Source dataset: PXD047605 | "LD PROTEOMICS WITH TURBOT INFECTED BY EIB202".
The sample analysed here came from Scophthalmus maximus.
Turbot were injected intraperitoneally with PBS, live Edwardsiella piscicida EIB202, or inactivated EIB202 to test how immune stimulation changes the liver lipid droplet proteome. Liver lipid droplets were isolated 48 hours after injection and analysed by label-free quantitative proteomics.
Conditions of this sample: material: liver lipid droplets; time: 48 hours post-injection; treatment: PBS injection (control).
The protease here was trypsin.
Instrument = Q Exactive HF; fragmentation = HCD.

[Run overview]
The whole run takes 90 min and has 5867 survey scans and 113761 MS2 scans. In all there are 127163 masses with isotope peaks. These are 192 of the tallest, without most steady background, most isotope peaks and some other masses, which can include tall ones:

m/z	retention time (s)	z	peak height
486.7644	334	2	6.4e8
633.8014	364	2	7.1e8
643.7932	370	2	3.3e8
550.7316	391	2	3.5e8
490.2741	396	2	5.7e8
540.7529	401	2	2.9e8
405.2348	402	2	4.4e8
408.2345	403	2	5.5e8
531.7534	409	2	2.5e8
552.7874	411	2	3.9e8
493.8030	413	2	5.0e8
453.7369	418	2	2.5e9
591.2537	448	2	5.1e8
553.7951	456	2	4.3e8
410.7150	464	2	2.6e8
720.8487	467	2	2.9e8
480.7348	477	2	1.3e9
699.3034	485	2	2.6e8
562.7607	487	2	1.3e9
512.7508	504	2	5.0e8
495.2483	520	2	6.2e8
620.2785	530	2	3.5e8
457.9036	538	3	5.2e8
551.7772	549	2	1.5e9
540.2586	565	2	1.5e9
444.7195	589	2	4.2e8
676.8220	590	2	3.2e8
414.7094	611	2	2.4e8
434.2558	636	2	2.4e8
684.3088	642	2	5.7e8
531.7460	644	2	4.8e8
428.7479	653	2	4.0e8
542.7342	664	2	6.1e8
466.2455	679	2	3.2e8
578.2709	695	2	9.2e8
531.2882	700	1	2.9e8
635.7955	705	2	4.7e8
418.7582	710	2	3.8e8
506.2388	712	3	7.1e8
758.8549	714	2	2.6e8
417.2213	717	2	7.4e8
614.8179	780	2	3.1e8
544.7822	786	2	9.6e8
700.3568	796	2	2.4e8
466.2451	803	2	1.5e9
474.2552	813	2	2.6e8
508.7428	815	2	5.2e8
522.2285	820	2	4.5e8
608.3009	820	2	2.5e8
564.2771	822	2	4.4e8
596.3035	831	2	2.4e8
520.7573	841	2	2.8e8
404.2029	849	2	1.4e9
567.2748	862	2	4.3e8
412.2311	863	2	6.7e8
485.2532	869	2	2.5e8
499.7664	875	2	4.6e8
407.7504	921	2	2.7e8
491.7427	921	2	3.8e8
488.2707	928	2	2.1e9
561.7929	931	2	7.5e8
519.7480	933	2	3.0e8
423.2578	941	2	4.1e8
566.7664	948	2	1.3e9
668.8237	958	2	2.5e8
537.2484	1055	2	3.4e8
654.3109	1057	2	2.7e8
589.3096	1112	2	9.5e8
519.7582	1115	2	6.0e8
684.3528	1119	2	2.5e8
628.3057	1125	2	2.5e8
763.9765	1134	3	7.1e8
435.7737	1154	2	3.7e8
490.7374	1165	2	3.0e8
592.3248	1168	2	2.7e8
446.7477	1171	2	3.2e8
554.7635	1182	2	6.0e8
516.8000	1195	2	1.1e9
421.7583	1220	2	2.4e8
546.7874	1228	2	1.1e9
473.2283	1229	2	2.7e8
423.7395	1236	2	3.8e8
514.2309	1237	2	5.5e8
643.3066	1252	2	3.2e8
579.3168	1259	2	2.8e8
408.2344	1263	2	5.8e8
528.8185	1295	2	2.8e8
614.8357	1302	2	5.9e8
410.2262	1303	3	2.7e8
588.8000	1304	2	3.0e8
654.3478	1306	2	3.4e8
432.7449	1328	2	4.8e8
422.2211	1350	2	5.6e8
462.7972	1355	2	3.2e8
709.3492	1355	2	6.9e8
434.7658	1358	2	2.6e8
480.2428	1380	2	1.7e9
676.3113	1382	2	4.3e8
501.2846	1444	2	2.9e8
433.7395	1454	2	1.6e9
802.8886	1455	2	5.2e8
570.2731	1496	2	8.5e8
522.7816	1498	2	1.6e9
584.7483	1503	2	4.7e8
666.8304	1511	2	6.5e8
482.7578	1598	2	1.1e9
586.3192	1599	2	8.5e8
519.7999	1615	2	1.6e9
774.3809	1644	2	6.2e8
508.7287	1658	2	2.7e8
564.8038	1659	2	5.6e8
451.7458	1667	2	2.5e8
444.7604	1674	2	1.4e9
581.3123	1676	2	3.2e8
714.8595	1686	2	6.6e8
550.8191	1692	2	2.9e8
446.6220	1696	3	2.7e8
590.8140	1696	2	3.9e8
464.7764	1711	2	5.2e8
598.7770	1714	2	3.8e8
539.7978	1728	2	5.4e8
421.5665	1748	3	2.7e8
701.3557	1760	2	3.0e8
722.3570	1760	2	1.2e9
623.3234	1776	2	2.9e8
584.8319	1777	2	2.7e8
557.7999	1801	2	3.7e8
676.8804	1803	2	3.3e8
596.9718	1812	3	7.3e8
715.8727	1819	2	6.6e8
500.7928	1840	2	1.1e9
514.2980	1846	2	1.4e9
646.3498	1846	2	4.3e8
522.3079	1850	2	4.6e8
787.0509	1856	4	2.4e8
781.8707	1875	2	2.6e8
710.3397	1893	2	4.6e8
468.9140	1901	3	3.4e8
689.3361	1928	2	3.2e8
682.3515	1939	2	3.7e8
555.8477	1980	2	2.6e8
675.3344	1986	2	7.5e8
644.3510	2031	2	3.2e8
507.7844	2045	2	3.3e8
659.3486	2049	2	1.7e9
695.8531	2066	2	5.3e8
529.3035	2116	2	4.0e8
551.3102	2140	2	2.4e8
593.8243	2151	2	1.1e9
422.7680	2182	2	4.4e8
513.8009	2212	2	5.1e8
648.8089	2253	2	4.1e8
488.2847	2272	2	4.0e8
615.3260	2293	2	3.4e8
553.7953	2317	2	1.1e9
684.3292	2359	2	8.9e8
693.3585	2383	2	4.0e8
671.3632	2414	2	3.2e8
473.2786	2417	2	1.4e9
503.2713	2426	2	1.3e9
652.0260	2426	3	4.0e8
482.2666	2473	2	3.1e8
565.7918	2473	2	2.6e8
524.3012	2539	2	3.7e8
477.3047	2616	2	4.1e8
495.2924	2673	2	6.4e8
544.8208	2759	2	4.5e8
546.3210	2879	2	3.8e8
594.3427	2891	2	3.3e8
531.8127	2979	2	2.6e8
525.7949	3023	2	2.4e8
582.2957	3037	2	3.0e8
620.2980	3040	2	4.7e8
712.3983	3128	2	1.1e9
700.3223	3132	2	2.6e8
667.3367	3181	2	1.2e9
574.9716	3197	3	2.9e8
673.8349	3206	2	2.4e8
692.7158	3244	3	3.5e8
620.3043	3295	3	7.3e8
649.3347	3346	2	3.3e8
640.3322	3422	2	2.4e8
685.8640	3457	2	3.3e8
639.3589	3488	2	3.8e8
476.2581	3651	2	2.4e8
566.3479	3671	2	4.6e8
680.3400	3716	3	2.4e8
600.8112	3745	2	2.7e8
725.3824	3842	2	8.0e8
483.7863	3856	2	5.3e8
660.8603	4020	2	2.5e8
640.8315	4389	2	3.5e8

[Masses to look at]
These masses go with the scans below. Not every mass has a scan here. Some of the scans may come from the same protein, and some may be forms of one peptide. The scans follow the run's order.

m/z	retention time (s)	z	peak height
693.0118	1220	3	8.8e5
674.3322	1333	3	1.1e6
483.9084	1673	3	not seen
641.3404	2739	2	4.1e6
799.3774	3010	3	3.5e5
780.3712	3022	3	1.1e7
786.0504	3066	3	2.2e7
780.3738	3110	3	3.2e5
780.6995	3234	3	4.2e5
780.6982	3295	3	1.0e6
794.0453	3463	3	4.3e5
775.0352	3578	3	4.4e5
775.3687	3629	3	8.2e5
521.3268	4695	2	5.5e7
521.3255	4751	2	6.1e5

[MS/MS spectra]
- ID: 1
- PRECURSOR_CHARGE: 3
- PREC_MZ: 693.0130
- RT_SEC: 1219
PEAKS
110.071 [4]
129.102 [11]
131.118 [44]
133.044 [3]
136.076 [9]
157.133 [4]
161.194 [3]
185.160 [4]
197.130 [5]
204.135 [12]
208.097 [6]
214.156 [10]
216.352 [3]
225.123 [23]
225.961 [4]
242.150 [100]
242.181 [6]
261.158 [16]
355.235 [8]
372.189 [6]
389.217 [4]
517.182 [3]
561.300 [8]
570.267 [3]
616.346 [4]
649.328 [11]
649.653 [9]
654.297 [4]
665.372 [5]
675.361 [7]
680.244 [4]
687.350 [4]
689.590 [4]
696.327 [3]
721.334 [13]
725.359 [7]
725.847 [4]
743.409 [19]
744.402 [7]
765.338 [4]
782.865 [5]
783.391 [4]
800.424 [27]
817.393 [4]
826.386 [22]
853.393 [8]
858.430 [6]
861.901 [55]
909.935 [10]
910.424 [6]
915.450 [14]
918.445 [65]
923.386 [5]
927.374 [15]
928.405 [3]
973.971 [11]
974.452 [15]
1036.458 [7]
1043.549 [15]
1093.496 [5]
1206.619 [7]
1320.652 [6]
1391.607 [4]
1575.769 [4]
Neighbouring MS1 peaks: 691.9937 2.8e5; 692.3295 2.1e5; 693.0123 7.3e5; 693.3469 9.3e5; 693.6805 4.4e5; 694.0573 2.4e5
Peak assignments: -
Top hit: no confident match

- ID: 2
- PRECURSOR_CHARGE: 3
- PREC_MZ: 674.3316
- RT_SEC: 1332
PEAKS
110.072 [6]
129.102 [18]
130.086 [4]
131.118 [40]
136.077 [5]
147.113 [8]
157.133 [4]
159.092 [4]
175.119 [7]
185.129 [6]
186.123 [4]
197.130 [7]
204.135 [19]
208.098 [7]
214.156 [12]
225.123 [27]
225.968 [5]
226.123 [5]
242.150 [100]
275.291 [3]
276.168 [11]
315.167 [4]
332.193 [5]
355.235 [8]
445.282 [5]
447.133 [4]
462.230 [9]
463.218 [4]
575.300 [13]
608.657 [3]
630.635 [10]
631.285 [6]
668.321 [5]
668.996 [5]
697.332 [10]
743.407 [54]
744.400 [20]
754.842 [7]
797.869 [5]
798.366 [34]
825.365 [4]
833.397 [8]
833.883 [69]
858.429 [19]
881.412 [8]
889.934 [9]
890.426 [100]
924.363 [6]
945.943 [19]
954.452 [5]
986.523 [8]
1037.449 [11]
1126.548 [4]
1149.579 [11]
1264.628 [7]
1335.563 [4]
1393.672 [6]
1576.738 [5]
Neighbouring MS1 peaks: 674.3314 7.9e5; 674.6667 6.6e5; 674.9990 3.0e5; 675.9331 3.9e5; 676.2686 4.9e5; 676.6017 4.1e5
Peak assignments: 129.102 y1-H2O, 130.086 y1-NH3, 136.077 imm Y, 147.113 y1, 157.133 internal IA-CO, 185.129 internal IA, 186.123 y2-H2O, 204.135 y2, 214.156 a2, 225.123 b2-NH3, 242.150 b2, 315.167 y3-NH3, 332.193 y3, 355.235 b3, 445.282 y4, 575.300 y10²⁺, 631.285 b11-NH3²⁺, 668.321 precursor-H2O³⁺, 697.332 y12²⁺, 743.407 y7, 754.842 y13²⁺, 798.366 y14²⁺, 825.365 y15-NH3²⁺, 833.883 y15²⁺, 858.429 y8, 881.412 y16-H2O²⁺, 890.426 y16²⁺, 945.943 y17-NH3²⁺, 954.452 y17²⁺, 986.523 y9, 1149.579 y10, 1264.628 y11, 1393.672 y12, 1576.738 b14
Top hit: LQIASDEN(deam)YKDPSNLQGK
Est. probability: 99%

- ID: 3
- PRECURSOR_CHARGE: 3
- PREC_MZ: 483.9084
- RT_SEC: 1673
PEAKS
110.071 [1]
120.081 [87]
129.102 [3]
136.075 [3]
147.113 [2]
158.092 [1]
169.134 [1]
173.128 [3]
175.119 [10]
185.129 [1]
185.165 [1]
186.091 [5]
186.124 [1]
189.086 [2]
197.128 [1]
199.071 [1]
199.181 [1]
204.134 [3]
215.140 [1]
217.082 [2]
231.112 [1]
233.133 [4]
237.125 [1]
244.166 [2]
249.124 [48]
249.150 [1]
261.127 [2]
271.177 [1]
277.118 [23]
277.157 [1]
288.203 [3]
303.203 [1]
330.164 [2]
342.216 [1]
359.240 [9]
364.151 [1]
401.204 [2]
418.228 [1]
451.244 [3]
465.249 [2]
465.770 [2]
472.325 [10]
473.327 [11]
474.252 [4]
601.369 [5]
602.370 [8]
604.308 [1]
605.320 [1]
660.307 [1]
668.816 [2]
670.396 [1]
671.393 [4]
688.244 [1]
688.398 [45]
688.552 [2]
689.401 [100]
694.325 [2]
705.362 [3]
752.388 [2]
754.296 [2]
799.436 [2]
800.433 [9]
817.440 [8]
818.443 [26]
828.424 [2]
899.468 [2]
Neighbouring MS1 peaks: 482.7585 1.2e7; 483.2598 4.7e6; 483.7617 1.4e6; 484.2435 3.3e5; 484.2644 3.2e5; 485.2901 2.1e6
Peak assignments: 110.071 imm H, 120.081 imm F, 158.092 y1-NH3, 175.119 y1, 186.124 y3-H2O²⁺, 271.177 y2-NH3, 288.203 y2, 605.320 y5, 660.307 y11-NH3²⁺, 668.816 y11²⁺, 752.388 y6, 899.468 y7
Top hit: INEGHFFSETIR
Est. probability: 99%
Likely co-fragmented peptide: FESELAIR, 2+, precursor 482.76. Ions: 277.118 b2, 359.240 y3, 364.151 b3, 472.325 y4, 601.369 y5, 688.398 y6, 817.440 y7

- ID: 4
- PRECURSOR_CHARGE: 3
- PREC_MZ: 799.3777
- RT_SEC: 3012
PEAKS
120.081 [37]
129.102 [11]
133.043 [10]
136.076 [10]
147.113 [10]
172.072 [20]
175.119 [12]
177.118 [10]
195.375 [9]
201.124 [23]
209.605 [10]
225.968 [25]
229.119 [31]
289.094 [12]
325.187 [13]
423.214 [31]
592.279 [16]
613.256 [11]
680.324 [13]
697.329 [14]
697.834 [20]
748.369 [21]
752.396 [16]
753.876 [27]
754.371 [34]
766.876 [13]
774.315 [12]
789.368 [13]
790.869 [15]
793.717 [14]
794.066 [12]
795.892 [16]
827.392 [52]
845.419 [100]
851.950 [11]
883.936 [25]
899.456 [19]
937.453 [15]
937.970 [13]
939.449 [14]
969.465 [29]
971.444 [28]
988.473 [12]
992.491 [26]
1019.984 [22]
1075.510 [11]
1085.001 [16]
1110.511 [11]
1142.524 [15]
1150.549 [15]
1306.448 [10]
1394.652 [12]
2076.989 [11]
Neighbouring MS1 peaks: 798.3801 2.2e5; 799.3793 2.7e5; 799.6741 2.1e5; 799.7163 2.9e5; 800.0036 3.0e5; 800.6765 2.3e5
Compared with scan 3, this peptide measures about 946.41 Da heavier. Shared peaks include that scan's y1, y6 and y7.
Peak assignments: 120.081 imm F, 175.119 y1, 201.124 a2, 229.119 b2, 613.256 b6-NH3, 680.324 y17³⁺, 697.329 y11²⁺, 697.834 y11²⁺ 13C, 752.396 y6, 753.876 y12²⁺, 754.371 y12²⁺ 13C, 793.717 precursor-NH3³⁺, 827.392 y13²⁺, 883.936 y14²⁺, 899.456 y7, 969.465 y16²⁺, 1019.984 y17²⁺, 1075.510 y18-H2O²⁺, 1150.549 y9
Top hit: LDETGNLM(ox)INEGH(cam)FFSETIR
Est. probability: 70%

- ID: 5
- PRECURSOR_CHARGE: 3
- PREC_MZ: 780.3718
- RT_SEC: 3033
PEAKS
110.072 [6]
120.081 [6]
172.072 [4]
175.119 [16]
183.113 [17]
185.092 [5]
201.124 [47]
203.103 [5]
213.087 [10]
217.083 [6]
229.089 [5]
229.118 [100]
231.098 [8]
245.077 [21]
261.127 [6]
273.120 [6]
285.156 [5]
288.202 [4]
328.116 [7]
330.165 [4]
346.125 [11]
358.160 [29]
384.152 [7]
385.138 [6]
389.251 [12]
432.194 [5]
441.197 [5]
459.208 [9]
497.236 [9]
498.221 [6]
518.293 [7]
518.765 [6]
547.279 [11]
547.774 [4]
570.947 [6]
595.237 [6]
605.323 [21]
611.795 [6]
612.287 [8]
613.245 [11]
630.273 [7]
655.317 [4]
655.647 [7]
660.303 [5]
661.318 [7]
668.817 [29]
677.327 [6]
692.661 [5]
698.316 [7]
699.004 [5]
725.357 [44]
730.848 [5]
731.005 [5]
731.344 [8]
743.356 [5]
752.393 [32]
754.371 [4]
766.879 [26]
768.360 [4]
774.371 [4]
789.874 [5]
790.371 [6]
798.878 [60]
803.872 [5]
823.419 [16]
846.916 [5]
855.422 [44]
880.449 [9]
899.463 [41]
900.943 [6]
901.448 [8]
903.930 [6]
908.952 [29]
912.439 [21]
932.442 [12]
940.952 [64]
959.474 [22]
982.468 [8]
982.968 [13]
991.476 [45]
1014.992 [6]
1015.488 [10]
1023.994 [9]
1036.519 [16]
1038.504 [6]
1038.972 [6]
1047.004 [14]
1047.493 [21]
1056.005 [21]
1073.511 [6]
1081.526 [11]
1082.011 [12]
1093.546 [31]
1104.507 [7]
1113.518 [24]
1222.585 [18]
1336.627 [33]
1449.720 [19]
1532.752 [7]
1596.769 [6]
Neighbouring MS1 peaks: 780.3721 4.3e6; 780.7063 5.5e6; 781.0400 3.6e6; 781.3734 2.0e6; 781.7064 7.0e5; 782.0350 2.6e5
Compared with scan 3, the neutral mass is about 889.39 Da heavier. Recurring here: scan 3's y1, y2, y5, y6, y7 and y11²⁺.
Peak assignments: 110.072 imm H, 120.081 imm F, 172.072 internal GN, 175.119 y1, 201.124 a2, 203.103 internal ET-CO, 213.087 internal ET-H2O, 217.083 internal SE, 229.118 b2, 231.098 internal ET, 245.077 internal DE, 261.127 internal LM(ox), 273.120 internal TGN, 285.156 internal GNL, 288.202 y2, 328.116 internal DET-H2O, 330.165 a3, 346.125 internal DET, 358.160 b3, 389.251 y3, 432.194 internal GNLM(ox), 441.197 b4-H2O, 459.208 b4, 498.221 b5-H2O, 518.293 y4, 518.765 y8²⁺, 547.279 y9²⁺, 605.323 y5, 611.795 y10²⁺, 613.245 b6-NH3, 630.273 b6, 660.303 y11-NH3²⁺, 661.318 y17³⁺, 668.817 y11²⁺, 725.357 y12²⁺, 743.356 b7, 752.393 y6, 766.879 y13-CH4SO²⁺, 774.371 precursor-H2O³⁺, 789.874 y13-H2O²⁺, 790.371 y13-NH3²⁺, 798.878 y13²⁺, 823.419 y14-CH4SO²⁺, 855.422 y14²⁺, 899.463 y7, 903.930 y15-NH3²⁺, 908.952 y16-CH4SO²⁺, 912.439 y15²⁺, 932.442 y16-NH3²⁺, 940.952 y16²⁺, 959.474 y17-CH4SO²⁺, 982.468 y17-H2O²⁺, 982.968 y17-NH3²⁺, 991.476 y17²⁺, 1023.994 y18-CH4SO²⁺, 1036.519 y8, 1056.005 y18²⁺, 1093.546 y9, 1104.507 y19-H2O²⁺, 1113.518 y19²⁺, 1222.585 y10, 1336.627 y11, 1449.720 y12, 1532.752 y13-CH4SO
Top hit: LDETGNLM(ox)INEGHFFSETIR
Est. probability: 99%

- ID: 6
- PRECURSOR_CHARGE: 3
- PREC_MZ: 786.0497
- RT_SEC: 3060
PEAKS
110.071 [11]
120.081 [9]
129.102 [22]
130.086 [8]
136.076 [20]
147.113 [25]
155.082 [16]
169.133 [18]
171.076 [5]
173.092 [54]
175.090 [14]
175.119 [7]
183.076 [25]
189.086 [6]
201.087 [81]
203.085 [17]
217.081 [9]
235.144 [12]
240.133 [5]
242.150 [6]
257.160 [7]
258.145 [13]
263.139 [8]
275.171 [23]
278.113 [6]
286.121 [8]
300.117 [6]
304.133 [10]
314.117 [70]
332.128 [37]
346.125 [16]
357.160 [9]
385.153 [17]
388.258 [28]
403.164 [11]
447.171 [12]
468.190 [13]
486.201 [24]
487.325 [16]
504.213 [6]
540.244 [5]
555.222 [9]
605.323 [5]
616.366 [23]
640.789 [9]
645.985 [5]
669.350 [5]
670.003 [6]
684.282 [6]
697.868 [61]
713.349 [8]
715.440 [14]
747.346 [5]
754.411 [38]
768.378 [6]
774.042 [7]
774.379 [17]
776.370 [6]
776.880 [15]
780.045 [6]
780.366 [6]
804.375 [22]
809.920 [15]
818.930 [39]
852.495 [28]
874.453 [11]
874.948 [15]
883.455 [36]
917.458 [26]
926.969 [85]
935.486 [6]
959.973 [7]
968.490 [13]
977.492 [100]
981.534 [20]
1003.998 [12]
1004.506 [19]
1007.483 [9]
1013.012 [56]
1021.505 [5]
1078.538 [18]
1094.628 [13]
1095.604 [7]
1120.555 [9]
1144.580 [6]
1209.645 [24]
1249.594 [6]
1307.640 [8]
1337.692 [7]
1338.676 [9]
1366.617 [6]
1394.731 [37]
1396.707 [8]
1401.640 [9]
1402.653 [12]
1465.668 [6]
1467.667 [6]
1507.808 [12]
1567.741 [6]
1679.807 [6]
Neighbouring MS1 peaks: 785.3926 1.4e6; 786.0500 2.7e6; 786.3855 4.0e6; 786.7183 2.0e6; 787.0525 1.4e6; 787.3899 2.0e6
Peak assignments: 110.071 imm H, 129.102 y1-H2O, 130.086 y1-NH3, 147.113 y1, 171.076 internal TS-H2O, 173.092 a2, 175.090 internal AM-CO, 183.076 b2-H2O, 189.086 internal TS, 201.087 b2, 203.085 internal AM, 217.081 internal SE, 242.150 internal LQ, 257.160 y2-H2O, 258.145 y2-NH3, 275.171 y2, 304.133 a3, 314.117 b3-H2O, 332.128 b3, 346.125 internal SEE, 385.153 b4-H2O, 388.258 y3, 403.164 b4, 447.171 internal TSEE, 486.201 b5-H2O, 487.325 y4, 504.213 b5, 605.323 y10²⁺, 616.366 y5, 669.350 y11²⁺, 697.868 y12²⁺, 715.440 y6, 754.411 y13²⁺, 780.045 precursor-H2O³⁺, 780.366 precursor-NH3³⁺, 809.920 y14-H2O²⁺, 818.930 y14²⁺, 852.495 y7, 874.453 y15-H2O²⁺, 874.948 y15-NH3²⁺, 883.455 y15²⁺, 926.969 y16²⁺, 968.490 y17-H2O²⁺, 977.492 y17²⁺, 981.534 y8, 1003.998 y18-H2O²⁺, 1004.506 y18-NH3²⁺, 1013.012 y18²⁺, 1078.538 y19²⁺, 1094.628 y9, 1209.645 y10, 1337.692 y11, 1394.731 y12, 1507.808 y13
Top hit: EAMATSEELGQDLEHVEVLQK
Est. probability: 99%

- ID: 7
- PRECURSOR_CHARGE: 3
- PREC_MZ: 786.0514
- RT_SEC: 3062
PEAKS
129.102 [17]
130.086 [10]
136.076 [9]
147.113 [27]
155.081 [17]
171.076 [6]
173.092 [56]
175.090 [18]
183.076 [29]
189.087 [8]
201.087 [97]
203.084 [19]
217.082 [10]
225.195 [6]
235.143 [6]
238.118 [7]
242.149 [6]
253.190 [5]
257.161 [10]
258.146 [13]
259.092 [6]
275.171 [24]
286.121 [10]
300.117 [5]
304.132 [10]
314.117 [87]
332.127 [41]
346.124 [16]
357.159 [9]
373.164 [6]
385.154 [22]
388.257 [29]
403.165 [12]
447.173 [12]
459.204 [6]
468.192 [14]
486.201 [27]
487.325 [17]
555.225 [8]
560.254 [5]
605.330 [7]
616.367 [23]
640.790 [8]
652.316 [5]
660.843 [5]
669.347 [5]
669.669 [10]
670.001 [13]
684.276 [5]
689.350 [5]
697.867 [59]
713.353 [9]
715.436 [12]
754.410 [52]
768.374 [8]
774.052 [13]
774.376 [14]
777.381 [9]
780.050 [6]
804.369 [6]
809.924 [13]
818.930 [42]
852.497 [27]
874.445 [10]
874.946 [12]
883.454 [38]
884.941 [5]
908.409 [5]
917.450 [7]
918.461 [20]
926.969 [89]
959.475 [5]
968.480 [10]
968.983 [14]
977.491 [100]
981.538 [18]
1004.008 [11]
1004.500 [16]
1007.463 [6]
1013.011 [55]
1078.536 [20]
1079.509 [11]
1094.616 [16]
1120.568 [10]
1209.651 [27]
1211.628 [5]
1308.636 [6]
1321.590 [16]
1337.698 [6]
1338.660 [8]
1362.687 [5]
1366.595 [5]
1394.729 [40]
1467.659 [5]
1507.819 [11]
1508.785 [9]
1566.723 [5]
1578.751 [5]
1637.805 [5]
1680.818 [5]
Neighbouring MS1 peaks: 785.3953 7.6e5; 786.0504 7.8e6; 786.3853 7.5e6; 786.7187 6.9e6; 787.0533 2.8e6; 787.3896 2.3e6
Same precursor as scan 6 and at about the same time. The peaks in common include scan 6's y13, y13²⁺, y14²⁺, y15²⁺, y16²⁺, y17²⁺, y18²⁺ and y19²⁺.
Peak assignments: 129.102 y1-H2O, 130.086 y1-NH3, 147.113 y1, 171.076 internal TS-H2O, 173.092 a2, 175.090 internal AM-CO, 183.076 b2-H2O, 189.087 internal TS, 201.087 b2, 203.084 internal AM, 217.082 internal SE, 242.149 internal LQ, 257.161 y2-H2O, 258.146 y2-NH3, 259.092 internal EE, 275.171 y2, 304.132 a3, 314.117 b3-H2O, 332.127 b3, 346.124 internal SEE, 385.154 b4-H2O, 388.257 y3, 403.165 b4, 447.173 internal TSEE, 486.201 b5-H2O, 487.325 y4, 605.330 y10²⁺, 616.367 y5, 660.843 y11-NH3²⁺, 689.350 y12-NH3²⁺, 697.867 y12²⁺, 715.436 y6, 754.410 y13²⁺, 780.050 precursor-H2O³⁺, 809.924 y14-H2O²⁺, 818.930 y14²⁺, 852.497 y7, 874.445 y15-H2O²⁺, 874.946 y15-NH3²⁺, 883.454 y15²⁺, 918.461 y16-NH3²⁺, 926.969 y16²⁺, 968.480 y17-H2O²⁺, 968.983 y17-NH3²⁺, 977.491 y17²⁺, 981.538 y8, 1004.008 y18-H2O²⁺, 1004.500 y18-NH3²⁺, 1013.011 y18²⁺, 1078.536 y19²⁺, 1094.616 y9, 1209.651 y10, 1337.698 y11, 1394.729 y12, 1507.819 y13
Top hit: EAMATSEELGQDLEHVEVLQK
Est. probability: 99%

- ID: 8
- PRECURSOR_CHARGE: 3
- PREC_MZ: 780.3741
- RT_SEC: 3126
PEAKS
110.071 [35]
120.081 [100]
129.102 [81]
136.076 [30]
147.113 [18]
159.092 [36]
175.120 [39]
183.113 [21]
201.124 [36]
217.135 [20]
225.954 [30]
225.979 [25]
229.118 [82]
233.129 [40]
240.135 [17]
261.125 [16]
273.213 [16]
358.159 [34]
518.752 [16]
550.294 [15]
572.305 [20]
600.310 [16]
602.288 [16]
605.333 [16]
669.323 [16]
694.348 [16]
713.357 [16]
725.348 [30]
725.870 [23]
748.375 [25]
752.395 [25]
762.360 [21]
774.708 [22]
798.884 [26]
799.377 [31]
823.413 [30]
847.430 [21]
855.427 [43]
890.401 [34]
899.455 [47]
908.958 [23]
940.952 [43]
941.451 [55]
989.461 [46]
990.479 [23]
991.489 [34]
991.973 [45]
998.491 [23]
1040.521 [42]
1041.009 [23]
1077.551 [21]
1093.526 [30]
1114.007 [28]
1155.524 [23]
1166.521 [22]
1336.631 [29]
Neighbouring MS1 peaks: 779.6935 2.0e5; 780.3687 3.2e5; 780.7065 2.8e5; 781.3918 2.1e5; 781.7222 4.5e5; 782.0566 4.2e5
The same precursor as scan 5, but 2 min later. The peaks in common include that scan's y7, y9, y11, y12²⁺, y13²⁺, y14²⁺, y16²⁺ and y17²⁺.
Peak assignments: 110.071 imm H, 120.081 imm F, 175.120 y1, 201.124 a2, 229.118 b2, 261.125 internal LM(ox), 358.159 b3, 605.333 y5, 725.348 y12²⁺, 752.395 y6, 774.708 precursor-NH3³⁺, 798.884 y13²⁺, 855.427 y14²⁺, 890.401 b8, 899.455 y7, 908.958 y16-CH4SO²⁺, 940.952 y16²⁺, 941.451 y16²⁺ 13C, 991.489 y17²⁺, 1093.526 y9, 1336.631 y11
Top hit: LDETGNLM(ox)INEGHFFSETIR
Est. probability: 99%

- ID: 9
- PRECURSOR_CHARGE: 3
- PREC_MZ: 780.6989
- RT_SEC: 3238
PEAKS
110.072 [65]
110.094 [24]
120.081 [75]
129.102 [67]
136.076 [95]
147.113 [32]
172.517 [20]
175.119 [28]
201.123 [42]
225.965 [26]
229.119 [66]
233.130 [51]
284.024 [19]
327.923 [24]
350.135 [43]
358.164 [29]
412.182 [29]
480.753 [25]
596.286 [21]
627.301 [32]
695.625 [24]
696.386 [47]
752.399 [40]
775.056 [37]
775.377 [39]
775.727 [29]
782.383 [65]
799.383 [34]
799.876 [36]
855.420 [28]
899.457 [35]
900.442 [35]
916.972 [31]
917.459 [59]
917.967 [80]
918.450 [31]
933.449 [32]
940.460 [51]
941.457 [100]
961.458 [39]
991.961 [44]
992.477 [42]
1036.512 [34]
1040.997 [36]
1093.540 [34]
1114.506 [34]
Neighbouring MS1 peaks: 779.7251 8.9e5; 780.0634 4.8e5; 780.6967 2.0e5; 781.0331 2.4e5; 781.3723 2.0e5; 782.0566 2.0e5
Compared with scan 8, the neutral mass is about 0.97 Da heavier. The peaks in common include scan 8's b2, b3, y1, y6, y7, y9 and y14²⁺. Moved by the same mass, divided by the ion's charge: that scan's y16²⁺ to 941.457, y17²⁺ to 991.961.
Peak assignments: 110.072 imm H, 120.081 imm F, 175.119 y1, 201.123 a2, 229.119 b2, 358.164 b3, 752.399 y6, 855.420 y14²⁺, 899.457 y7, 940.460 b9-CH4SO, 941.457 y16²⁺, 991.961 y17²⁺, 1036.512 y8, 1093.540 y9
Top hit: LDETGN(deam)LM(ox)INEGHFFSETIR
Est. probability: 70%
Runners-up: LDETGNLM(ox)IN(deam)EGHFFSETIR (prob. 15%)
Same sequence; the site is what is uncertain.

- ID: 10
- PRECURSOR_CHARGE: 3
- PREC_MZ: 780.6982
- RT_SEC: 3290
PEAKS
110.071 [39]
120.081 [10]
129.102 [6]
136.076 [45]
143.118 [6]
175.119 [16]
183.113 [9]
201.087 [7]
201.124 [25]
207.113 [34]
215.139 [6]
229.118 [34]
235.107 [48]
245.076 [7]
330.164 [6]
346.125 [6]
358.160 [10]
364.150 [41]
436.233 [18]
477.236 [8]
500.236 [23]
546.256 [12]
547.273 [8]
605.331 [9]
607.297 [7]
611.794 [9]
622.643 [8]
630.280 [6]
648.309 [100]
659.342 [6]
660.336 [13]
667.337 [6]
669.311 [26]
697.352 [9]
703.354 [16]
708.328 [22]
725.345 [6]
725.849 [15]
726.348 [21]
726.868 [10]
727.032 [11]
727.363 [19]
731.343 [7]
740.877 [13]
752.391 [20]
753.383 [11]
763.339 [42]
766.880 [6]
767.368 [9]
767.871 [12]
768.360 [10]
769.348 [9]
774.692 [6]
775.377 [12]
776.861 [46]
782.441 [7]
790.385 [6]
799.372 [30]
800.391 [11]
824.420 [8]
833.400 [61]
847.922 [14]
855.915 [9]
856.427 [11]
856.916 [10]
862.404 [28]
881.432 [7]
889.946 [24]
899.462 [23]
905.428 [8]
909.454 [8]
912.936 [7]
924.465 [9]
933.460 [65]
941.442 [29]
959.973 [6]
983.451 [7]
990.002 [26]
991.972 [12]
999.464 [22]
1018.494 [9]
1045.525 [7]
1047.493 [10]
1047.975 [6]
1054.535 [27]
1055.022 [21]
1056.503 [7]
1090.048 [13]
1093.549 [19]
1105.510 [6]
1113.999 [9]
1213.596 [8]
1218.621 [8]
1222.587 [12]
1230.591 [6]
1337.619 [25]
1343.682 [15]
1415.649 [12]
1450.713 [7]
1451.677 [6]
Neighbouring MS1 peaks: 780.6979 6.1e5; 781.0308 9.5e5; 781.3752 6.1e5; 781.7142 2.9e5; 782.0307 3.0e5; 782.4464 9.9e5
Compared with scan 8, the neutral mass is about 0.97 Da heavier. Shared peaks include scan 8's b2, b3, y1, y5, y6, y7 and y9. Moved by the same mass, divided by the ion's charge: that scan's y11 to 1337.619, y12²⁺ to 725.849, y13²⁺ to 799.372, y14²⁺ to 855.915, y16²⁺ to 941.442.
Peak assignments: 110.071 imm H, 120.081 imm F, 175.119 y1, 201.124 a2, 229.118 b2, 330.164 a3, 346.125 internal DET, 358.160 b3, 364.150 internal FSE, 547.273 y9²⁺, 605.331 y5, 611.794 y10²⁺, 630.280 b6, 669.311 y11²⁺, 725.345 b7-H2O, 725.849 y12²⁺, 726.348 y12²⁺ 13C, 752.391 y6, 767.368 y13-CH4SO²⁺, 767.871 y13-CH4SO²⁺ 13C, 774.692 precursor-H2O³⁺, 799.372 y13²⁺, 855.915 y14²⁺, 899.462 y7, 912.936 y15²⁺, 941.442 y16²⁺, 959.973 y17-CH4SO²⁺, 983.451 y17-NH3²⁺, 991.972 y17²⁺, 1018.494 y8-H2O, 1047.493 y18-H2O²⁺, 1047.975 y18-NH3²⁺, 1056.503 y18²⁺, 1093.549 y9, 1105.510 y19-NH3²⁺, 1113.999 y19²⁺, 1222.587 y10, 1337.619 y11, 1450.713 y12
Top hit: LDETGNLM(ox)IN(deam)EGHFFSETIR
Est. probability: 99%

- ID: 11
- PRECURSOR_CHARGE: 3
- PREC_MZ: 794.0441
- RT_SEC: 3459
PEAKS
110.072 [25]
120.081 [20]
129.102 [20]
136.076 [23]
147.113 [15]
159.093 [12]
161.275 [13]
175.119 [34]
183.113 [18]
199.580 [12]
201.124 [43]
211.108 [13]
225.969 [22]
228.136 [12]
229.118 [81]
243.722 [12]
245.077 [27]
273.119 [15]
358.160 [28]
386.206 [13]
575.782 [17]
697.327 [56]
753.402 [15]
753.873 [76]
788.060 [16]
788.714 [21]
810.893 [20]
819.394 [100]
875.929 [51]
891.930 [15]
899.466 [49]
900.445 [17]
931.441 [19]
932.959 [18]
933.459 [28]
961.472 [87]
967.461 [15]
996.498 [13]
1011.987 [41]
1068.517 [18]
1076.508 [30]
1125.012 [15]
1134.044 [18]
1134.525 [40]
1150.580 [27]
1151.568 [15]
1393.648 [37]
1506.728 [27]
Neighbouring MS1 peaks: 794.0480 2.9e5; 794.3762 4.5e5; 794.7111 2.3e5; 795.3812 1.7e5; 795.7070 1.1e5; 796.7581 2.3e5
Relative to scan 8, this peptide measures about 41.01 Da heavier. Recurring here: scan 8's b2, b3, y1 and y7. Shifted by that mass, divided by the ion's charge: scan 8's y13²⁺ to 819.394, y14²⁺ to 875.929, y16²⁺ to 961.472, y17²⁺ to 1011.987.
Peak assignments: 110.072 imm H, 120.081 imm F, 175.119 y1, 201.124 a2, 211.108 b2-H2O, 228.136 internal NL, 229.118 b2, 245.077 internal DE, 273.119 internal TGN, 358.160 b3, 386.206 internal TGNL, 575.782 y9²⁺, 697.327 y11²⁺, 753.873 y12²⁺, 810.893 y13-NH3²⁺, 819.394 y13²⁺, 875.929 y14²⁺, 899.466 y7, 932.959 y15²⁺, 933.459 y15²⁺ 13C, 961.472 y16²⁺, 1011.987 y17²⁺, 1076.508 y18²⁺, 1125.012 y19-H2O²⁺, 1134.044 y19²⁺, 1150.580 y9, 1393.648 y11, 1506.728 y12
Top hit: LDETGNLMINEGH(cam)FFSETIR
Est. probability: 70%

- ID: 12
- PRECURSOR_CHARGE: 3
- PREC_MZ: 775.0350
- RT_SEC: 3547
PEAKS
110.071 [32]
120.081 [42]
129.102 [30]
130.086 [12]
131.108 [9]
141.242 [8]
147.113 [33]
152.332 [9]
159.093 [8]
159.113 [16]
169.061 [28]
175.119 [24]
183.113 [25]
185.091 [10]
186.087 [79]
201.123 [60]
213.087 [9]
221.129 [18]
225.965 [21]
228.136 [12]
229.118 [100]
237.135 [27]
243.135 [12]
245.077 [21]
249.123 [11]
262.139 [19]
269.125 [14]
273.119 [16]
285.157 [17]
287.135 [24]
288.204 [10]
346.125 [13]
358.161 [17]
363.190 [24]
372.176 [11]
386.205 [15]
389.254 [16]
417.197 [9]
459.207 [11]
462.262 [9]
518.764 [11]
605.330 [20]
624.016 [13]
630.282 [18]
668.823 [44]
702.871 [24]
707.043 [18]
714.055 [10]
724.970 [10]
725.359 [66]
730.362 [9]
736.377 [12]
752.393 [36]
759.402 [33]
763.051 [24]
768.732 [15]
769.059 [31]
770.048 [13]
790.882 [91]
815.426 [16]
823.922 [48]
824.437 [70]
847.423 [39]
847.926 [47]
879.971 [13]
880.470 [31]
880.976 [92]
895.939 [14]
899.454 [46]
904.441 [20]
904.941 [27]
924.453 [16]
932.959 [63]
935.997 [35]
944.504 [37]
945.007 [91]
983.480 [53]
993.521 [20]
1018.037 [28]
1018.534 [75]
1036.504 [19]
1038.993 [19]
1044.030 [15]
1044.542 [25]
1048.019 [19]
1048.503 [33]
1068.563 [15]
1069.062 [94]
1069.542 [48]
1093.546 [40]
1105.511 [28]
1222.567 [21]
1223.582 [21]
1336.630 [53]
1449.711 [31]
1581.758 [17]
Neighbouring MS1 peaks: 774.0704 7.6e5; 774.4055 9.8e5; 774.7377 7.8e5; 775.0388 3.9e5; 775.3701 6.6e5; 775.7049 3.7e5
Relative to scan 5, the neutral mass is about 16.01 Da lighter. Recurring here: scan 5's y7, y8²⁺, y9, y10, y11, y11²⁺, y12 and y12²⁺. Moved by the same mass, divided by the ion's charge: that scan's y13²⁺ to 790.882, y14²⁺ to 847.423, y15²⁺ to 904.441, y16²⁺ to 932.959, y17²⁺ to 983.480.
Peak assignments: 110.071 imm H, 120.081 imm F, 175.119 y1, 201.123 a2, 229.118 b2, 273.119 internal TGN, 285.157 internal GNL, 288.204 y2, 346.125 internal DET, 358.161 b3, 386.205 internal TGNL, 389.254 y3, 459.207 b4, 518.764 y8²⁺, 605.330 y5, 630.282 b6, 668.823 y11²⁺, 725.359 y12²⁺, 752.393 y6, 790.882 y13²⁺, 847.423 y14²⁺, 847.926 y14²⁺ 13C, 895.939 y15-NH3²⁺, 899.454 y7, 904.441 y15²⁺, 904.941 y15²⁺ 13C, 924.453 y16-NH3²⁺, 932.959 y16²⁺, 983.480 y17²⁺, 1038.993 y18-H2O²⁺, 1093.546 y9, 1105.511 y19²⁺, 1222.567 y10, 1336.630 y11, 1449.711 y12
Top hit: LDETGNLMINEGHFFSETIR
Est. probability: 90%

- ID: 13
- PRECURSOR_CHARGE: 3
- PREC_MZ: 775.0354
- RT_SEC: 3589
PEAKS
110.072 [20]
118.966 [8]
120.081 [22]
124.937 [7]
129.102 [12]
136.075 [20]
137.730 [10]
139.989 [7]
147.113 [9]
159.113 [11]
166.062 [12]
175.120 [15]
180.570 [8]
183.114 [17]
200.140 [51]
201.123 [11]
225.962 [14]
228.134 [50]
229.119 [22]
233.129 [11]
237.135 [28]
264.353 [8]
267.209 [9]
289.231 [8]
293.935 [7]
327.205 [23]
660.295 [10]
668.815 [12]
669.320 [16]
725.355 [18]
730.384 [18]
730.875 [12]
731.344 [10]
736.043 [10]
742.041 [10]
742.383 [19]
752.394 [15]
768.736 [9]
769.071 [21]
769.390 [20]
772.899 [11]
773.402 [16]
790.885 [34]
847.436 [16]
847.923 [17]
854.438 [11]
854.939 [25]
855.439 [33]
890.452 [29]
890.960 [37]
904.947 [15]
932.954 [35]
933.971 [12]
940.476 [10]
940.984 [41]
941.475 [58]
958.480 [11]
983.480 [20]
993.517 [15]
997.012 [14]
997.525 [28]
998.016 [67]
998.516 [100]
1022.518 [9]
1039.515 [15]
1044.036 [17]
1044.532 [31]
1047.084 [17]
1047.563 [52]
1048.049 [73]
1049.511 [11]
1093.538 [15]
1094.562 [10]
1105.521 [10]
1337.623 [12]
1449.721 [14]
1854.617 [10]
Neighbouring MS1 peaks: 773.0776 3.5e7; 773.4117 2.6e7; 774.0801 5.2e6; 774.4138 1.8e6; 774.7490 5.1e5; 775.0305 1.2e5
The same precursor as scan 12. Recurring here: scan 12's y11²⁺, y12, y12²⁺, y13²⁺, y14²⁺, y16²⁺, y17²⁺ and y19²⁺.
Peak assignments: 110.072 imm H, 120.081 imm F, 175.120 y1, 201.123 a2, 229.119 b2, 660.295 y11-NH3²⁺, 668.815 y11²⁺, 669.320 y11²⁺ 13C, 725.355 y12²⁺, 752.394 y6, 790.885 y13²⁺, 847.436 y14²⁺, 932.954 y16²⁺, 983.480 y17²⁺, 1093.538 y9, 1105.521 y19²⁺, 1449.721 y12
Top hit: LDETGNLMINEGHFFSETIR
Est. probability: 99%

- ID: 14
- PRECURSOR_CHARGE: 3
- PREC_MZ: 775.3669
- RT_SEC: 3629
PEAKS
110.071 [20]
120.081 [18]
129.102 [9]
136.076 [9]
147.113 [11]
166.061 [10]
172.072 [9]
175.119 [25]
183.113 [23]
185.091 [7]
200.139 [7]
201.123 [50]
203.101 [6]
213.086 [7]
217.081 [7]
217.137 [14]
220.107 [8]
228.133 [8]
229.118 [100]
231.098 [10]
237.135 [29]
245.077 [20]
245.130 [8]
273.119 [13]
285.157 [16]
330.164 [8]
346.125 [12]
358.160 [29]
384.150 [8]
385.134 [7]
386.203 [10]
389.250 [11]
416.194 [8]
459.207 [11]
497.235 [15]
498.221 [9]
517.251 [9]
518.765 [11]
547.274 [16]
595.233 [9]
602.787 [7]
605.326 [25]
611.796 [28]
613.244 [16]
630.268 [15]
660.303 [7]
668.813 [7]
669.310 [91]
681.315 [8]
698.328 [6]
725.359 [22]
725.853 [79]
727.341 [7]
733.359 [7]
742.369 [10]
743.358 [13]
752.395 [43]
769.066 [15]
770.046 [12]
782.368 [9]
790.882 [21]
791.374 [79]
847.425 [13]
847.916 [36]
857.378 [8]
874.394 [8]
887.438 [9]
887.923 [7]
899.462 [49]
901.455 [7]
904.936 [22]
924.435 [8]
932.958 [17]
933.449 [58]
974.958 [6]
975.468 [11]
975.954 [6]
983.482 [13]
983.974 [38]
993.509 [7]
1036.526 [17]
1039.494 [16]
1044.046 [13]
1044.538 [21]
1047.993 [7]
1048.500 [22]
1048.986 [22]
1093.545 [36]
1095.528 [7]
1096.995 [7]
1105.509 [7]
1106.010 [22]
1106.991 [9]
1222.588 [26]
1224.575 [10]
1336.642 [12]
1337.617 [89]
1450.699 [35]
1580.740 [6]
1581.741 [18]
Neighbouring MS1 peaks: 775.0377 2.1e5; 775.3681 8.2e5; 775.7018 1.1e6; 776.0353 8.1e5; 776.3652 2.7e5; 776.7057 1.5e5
Against scan 13, the neutral mass is about 0.99 Da heavier. Shared peaks include scan 13's b2, y1, y6 and y9. Moved by the same mass, divided by the ion's charge: scan 13's y11²⁺ to 669.310, y12 to 1450.699, y12²⁺ to 725.853, y13²⁺ to 791.374, y14²⁺ to 847.916.
Peak assignments: 110.071 imm H, 120.081 imm F, 172.072 internal GN, 175.119 y1, 200.139 internal NL-CO, 201.123 a2, 203.101 internal ET-CO, 213.086 internal ET-H2O, 217.081 internal SE, 228.133 internal NL, 229.118 b2, 231.098 internal ET, 245.077 internal DE, 273.119 internal TGN, 285.157 internal GNL, 330.164 a3, 346.125 internal DET, 358.160 b3, 386.203 internal TGNL, 389.250 y3, 416.194 internal GNLM, 459.207 b4, 498.221 b5-H2O, 518.765 y8²⁺, 547.274 y9²⁺, 602.787 y10-H2O²⁺, 605.326 y5, 611.796 y10²⁺, 613.244 b6-NH3, 630.268 b6, 660.303 y11-H2O²⁺, 669.310 y11²⁺, 725.853 y12²⁺, 743.358 b7, 752.395 y6, 782.368 y13-H2O²⁺, 791.374 y13²⁺, 847.916 y14²⁺, 857.378 b8-NH3, 874.394 b8, 899.462 y7, 904.936 y15²⁺, 924.435 y16-H2O²⁺, 933.449 y16²⁺, 974.958 y17-H2O²⁺, 975.468 y17-H2O²⁺ 13C, 983.974 y17²⁺, 1036.526 y8, 1039.494 y18-H2O²⁺, 1048.500 y18²⁺, 1093.545 y9, 1096.995 y19-H2O²⁺, 1106.010 y19²⁺, 1222.588 y10, 1337.617 y11, 1450.699 y12, 1581.741 y13
Top hit: LDETGNLMIN(deam)EGHFFSETIR
Est. probability: 99%

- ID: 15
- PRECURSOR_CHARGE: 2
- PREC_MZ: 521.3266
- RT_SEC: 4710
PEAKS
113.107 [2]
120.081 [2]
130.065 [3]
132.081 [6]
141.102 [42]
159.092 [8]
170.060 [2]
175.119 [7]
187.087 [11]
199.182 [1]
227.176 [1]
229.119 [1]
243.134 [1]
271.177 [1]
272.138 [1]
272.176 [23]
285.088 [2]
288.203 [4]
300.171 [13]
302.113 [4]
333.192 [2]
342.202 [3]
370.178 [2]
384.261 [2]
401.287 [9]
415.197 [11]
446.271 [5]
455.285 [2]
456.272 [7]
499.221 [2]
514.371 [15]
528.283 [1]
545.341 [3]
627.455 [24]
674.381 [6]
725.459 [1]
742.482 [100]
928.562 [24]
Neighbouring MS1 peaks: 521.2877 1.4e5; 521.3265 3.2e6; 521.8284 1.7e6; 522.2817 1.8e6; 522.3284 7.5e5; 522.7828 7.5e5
Peak assignments: 159.092 imm W, 175.119 y1, 199.182 internal LL-CO, 227.176 internal LL, 229.119 internal DL, 271.177 y2-NH3, 272.176 a2, 288.203 y2, 300.171 b2, 302.113 internal WD, 342.202 internal DLL, 384.261 y3-NH3, 401.287 y3, 415.197 b3, 455.285 internal DLLL, 456.272 y7-NH3²⁺, 514.371 y4, 528.283 b4, 627.455 y5, 725.459 y6-NH3, 742.482 y6, 928.562 y7
Top hit: LWDLLLLR
Est. probability: 99%

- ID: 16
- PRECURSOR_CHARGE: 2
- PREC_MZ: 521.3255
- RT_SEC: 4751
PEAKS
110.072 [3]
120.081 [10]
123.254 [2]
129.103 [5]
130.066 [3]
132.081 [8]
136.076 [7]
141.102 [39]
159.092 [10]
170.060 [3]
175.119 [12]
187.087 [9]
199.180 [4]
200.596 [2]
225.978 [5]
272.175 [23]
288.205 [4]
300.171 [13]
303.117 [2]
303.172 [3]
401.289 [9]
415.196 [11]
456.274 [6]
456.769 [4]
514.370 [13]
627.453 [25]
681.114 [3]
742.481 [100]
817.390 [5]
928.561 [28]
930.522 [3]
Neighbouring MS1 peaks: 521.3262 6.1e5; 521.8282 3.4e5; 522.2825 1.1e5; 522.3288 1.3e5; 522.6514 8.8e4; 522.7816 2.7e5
The same precursor as scan 15. The peaks in common include that scan's b3, y1, y2, y3, y4, y5, y6 and y7.
Peak assignments: 159.092 imm W, 175.119 y1, 272.175 a2, 288.205 y2, 300.171 b2, 401.289 y3, 415.196 b3, 456.274 y7-NH3²⁺, 514.370 y4, 627.453 y5, 742.481 y6, 928.561 y7
Top hit: LWDLLLLR
Est. probability: 99%

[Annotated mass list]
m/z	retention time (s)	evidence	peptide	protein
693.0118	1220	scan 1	unlabelled	-
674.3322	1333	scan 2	LQIASDEN(deam)YKDPSNLQGK	SPTAN1
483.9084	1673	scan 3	INEGHFFSETIR	SPTAN1
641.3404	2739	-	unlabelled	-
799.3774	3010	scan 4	LDETGNLM(ox)INEGH(cam)FFSETIR (uncertain)	SPTAN1, if the peptide is right
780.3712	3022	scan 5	LDETGNLM(ox)INEGHFFSETIR	SPTAN1
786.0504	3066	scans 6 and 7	EAMATSEELGQDLEHVEVLQK	SPTAN1
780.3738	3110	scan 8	LDETGNLM(ox)INEGHFFSETIR	SPTAN1
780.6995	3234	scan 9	LDETGN(deam)LM(ox)INEGHFFSETIR (site uncertain)	SPTAN1
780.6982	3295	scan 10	LDETGNLM(ox)IN(deam)EGHFFSETIR	SPTAN1
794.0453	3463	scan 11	LDETGNLMINEGH(cam)FFSETIR (uncertain)	SPTAN1, if the peptide is right
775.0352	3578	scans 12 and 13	LDETGNLMINEGHFFSETIR	SPTAN1
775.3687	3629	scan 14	LDETGNLMIN(deam)EGHFFSETIR	SPTAN1
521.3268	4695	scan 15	LWDLLLLR	SPTAN1
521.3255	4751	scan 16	LWDLLLLR	SPTAN1

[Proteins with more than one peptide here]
- Scans 2, 3, 5, 6, 7, 8, 9, 10, 12, 13, 14, 15 and 16: 5 peptides of Spectrin alpha chain, non-erythrocytic 1 (SPTAN1, A0A8D3ACM0). These scans cover residues 106-123, 144-163, 172-179 and 211-231 of its 2502 residues. Scans 4 and 11 may belong here too.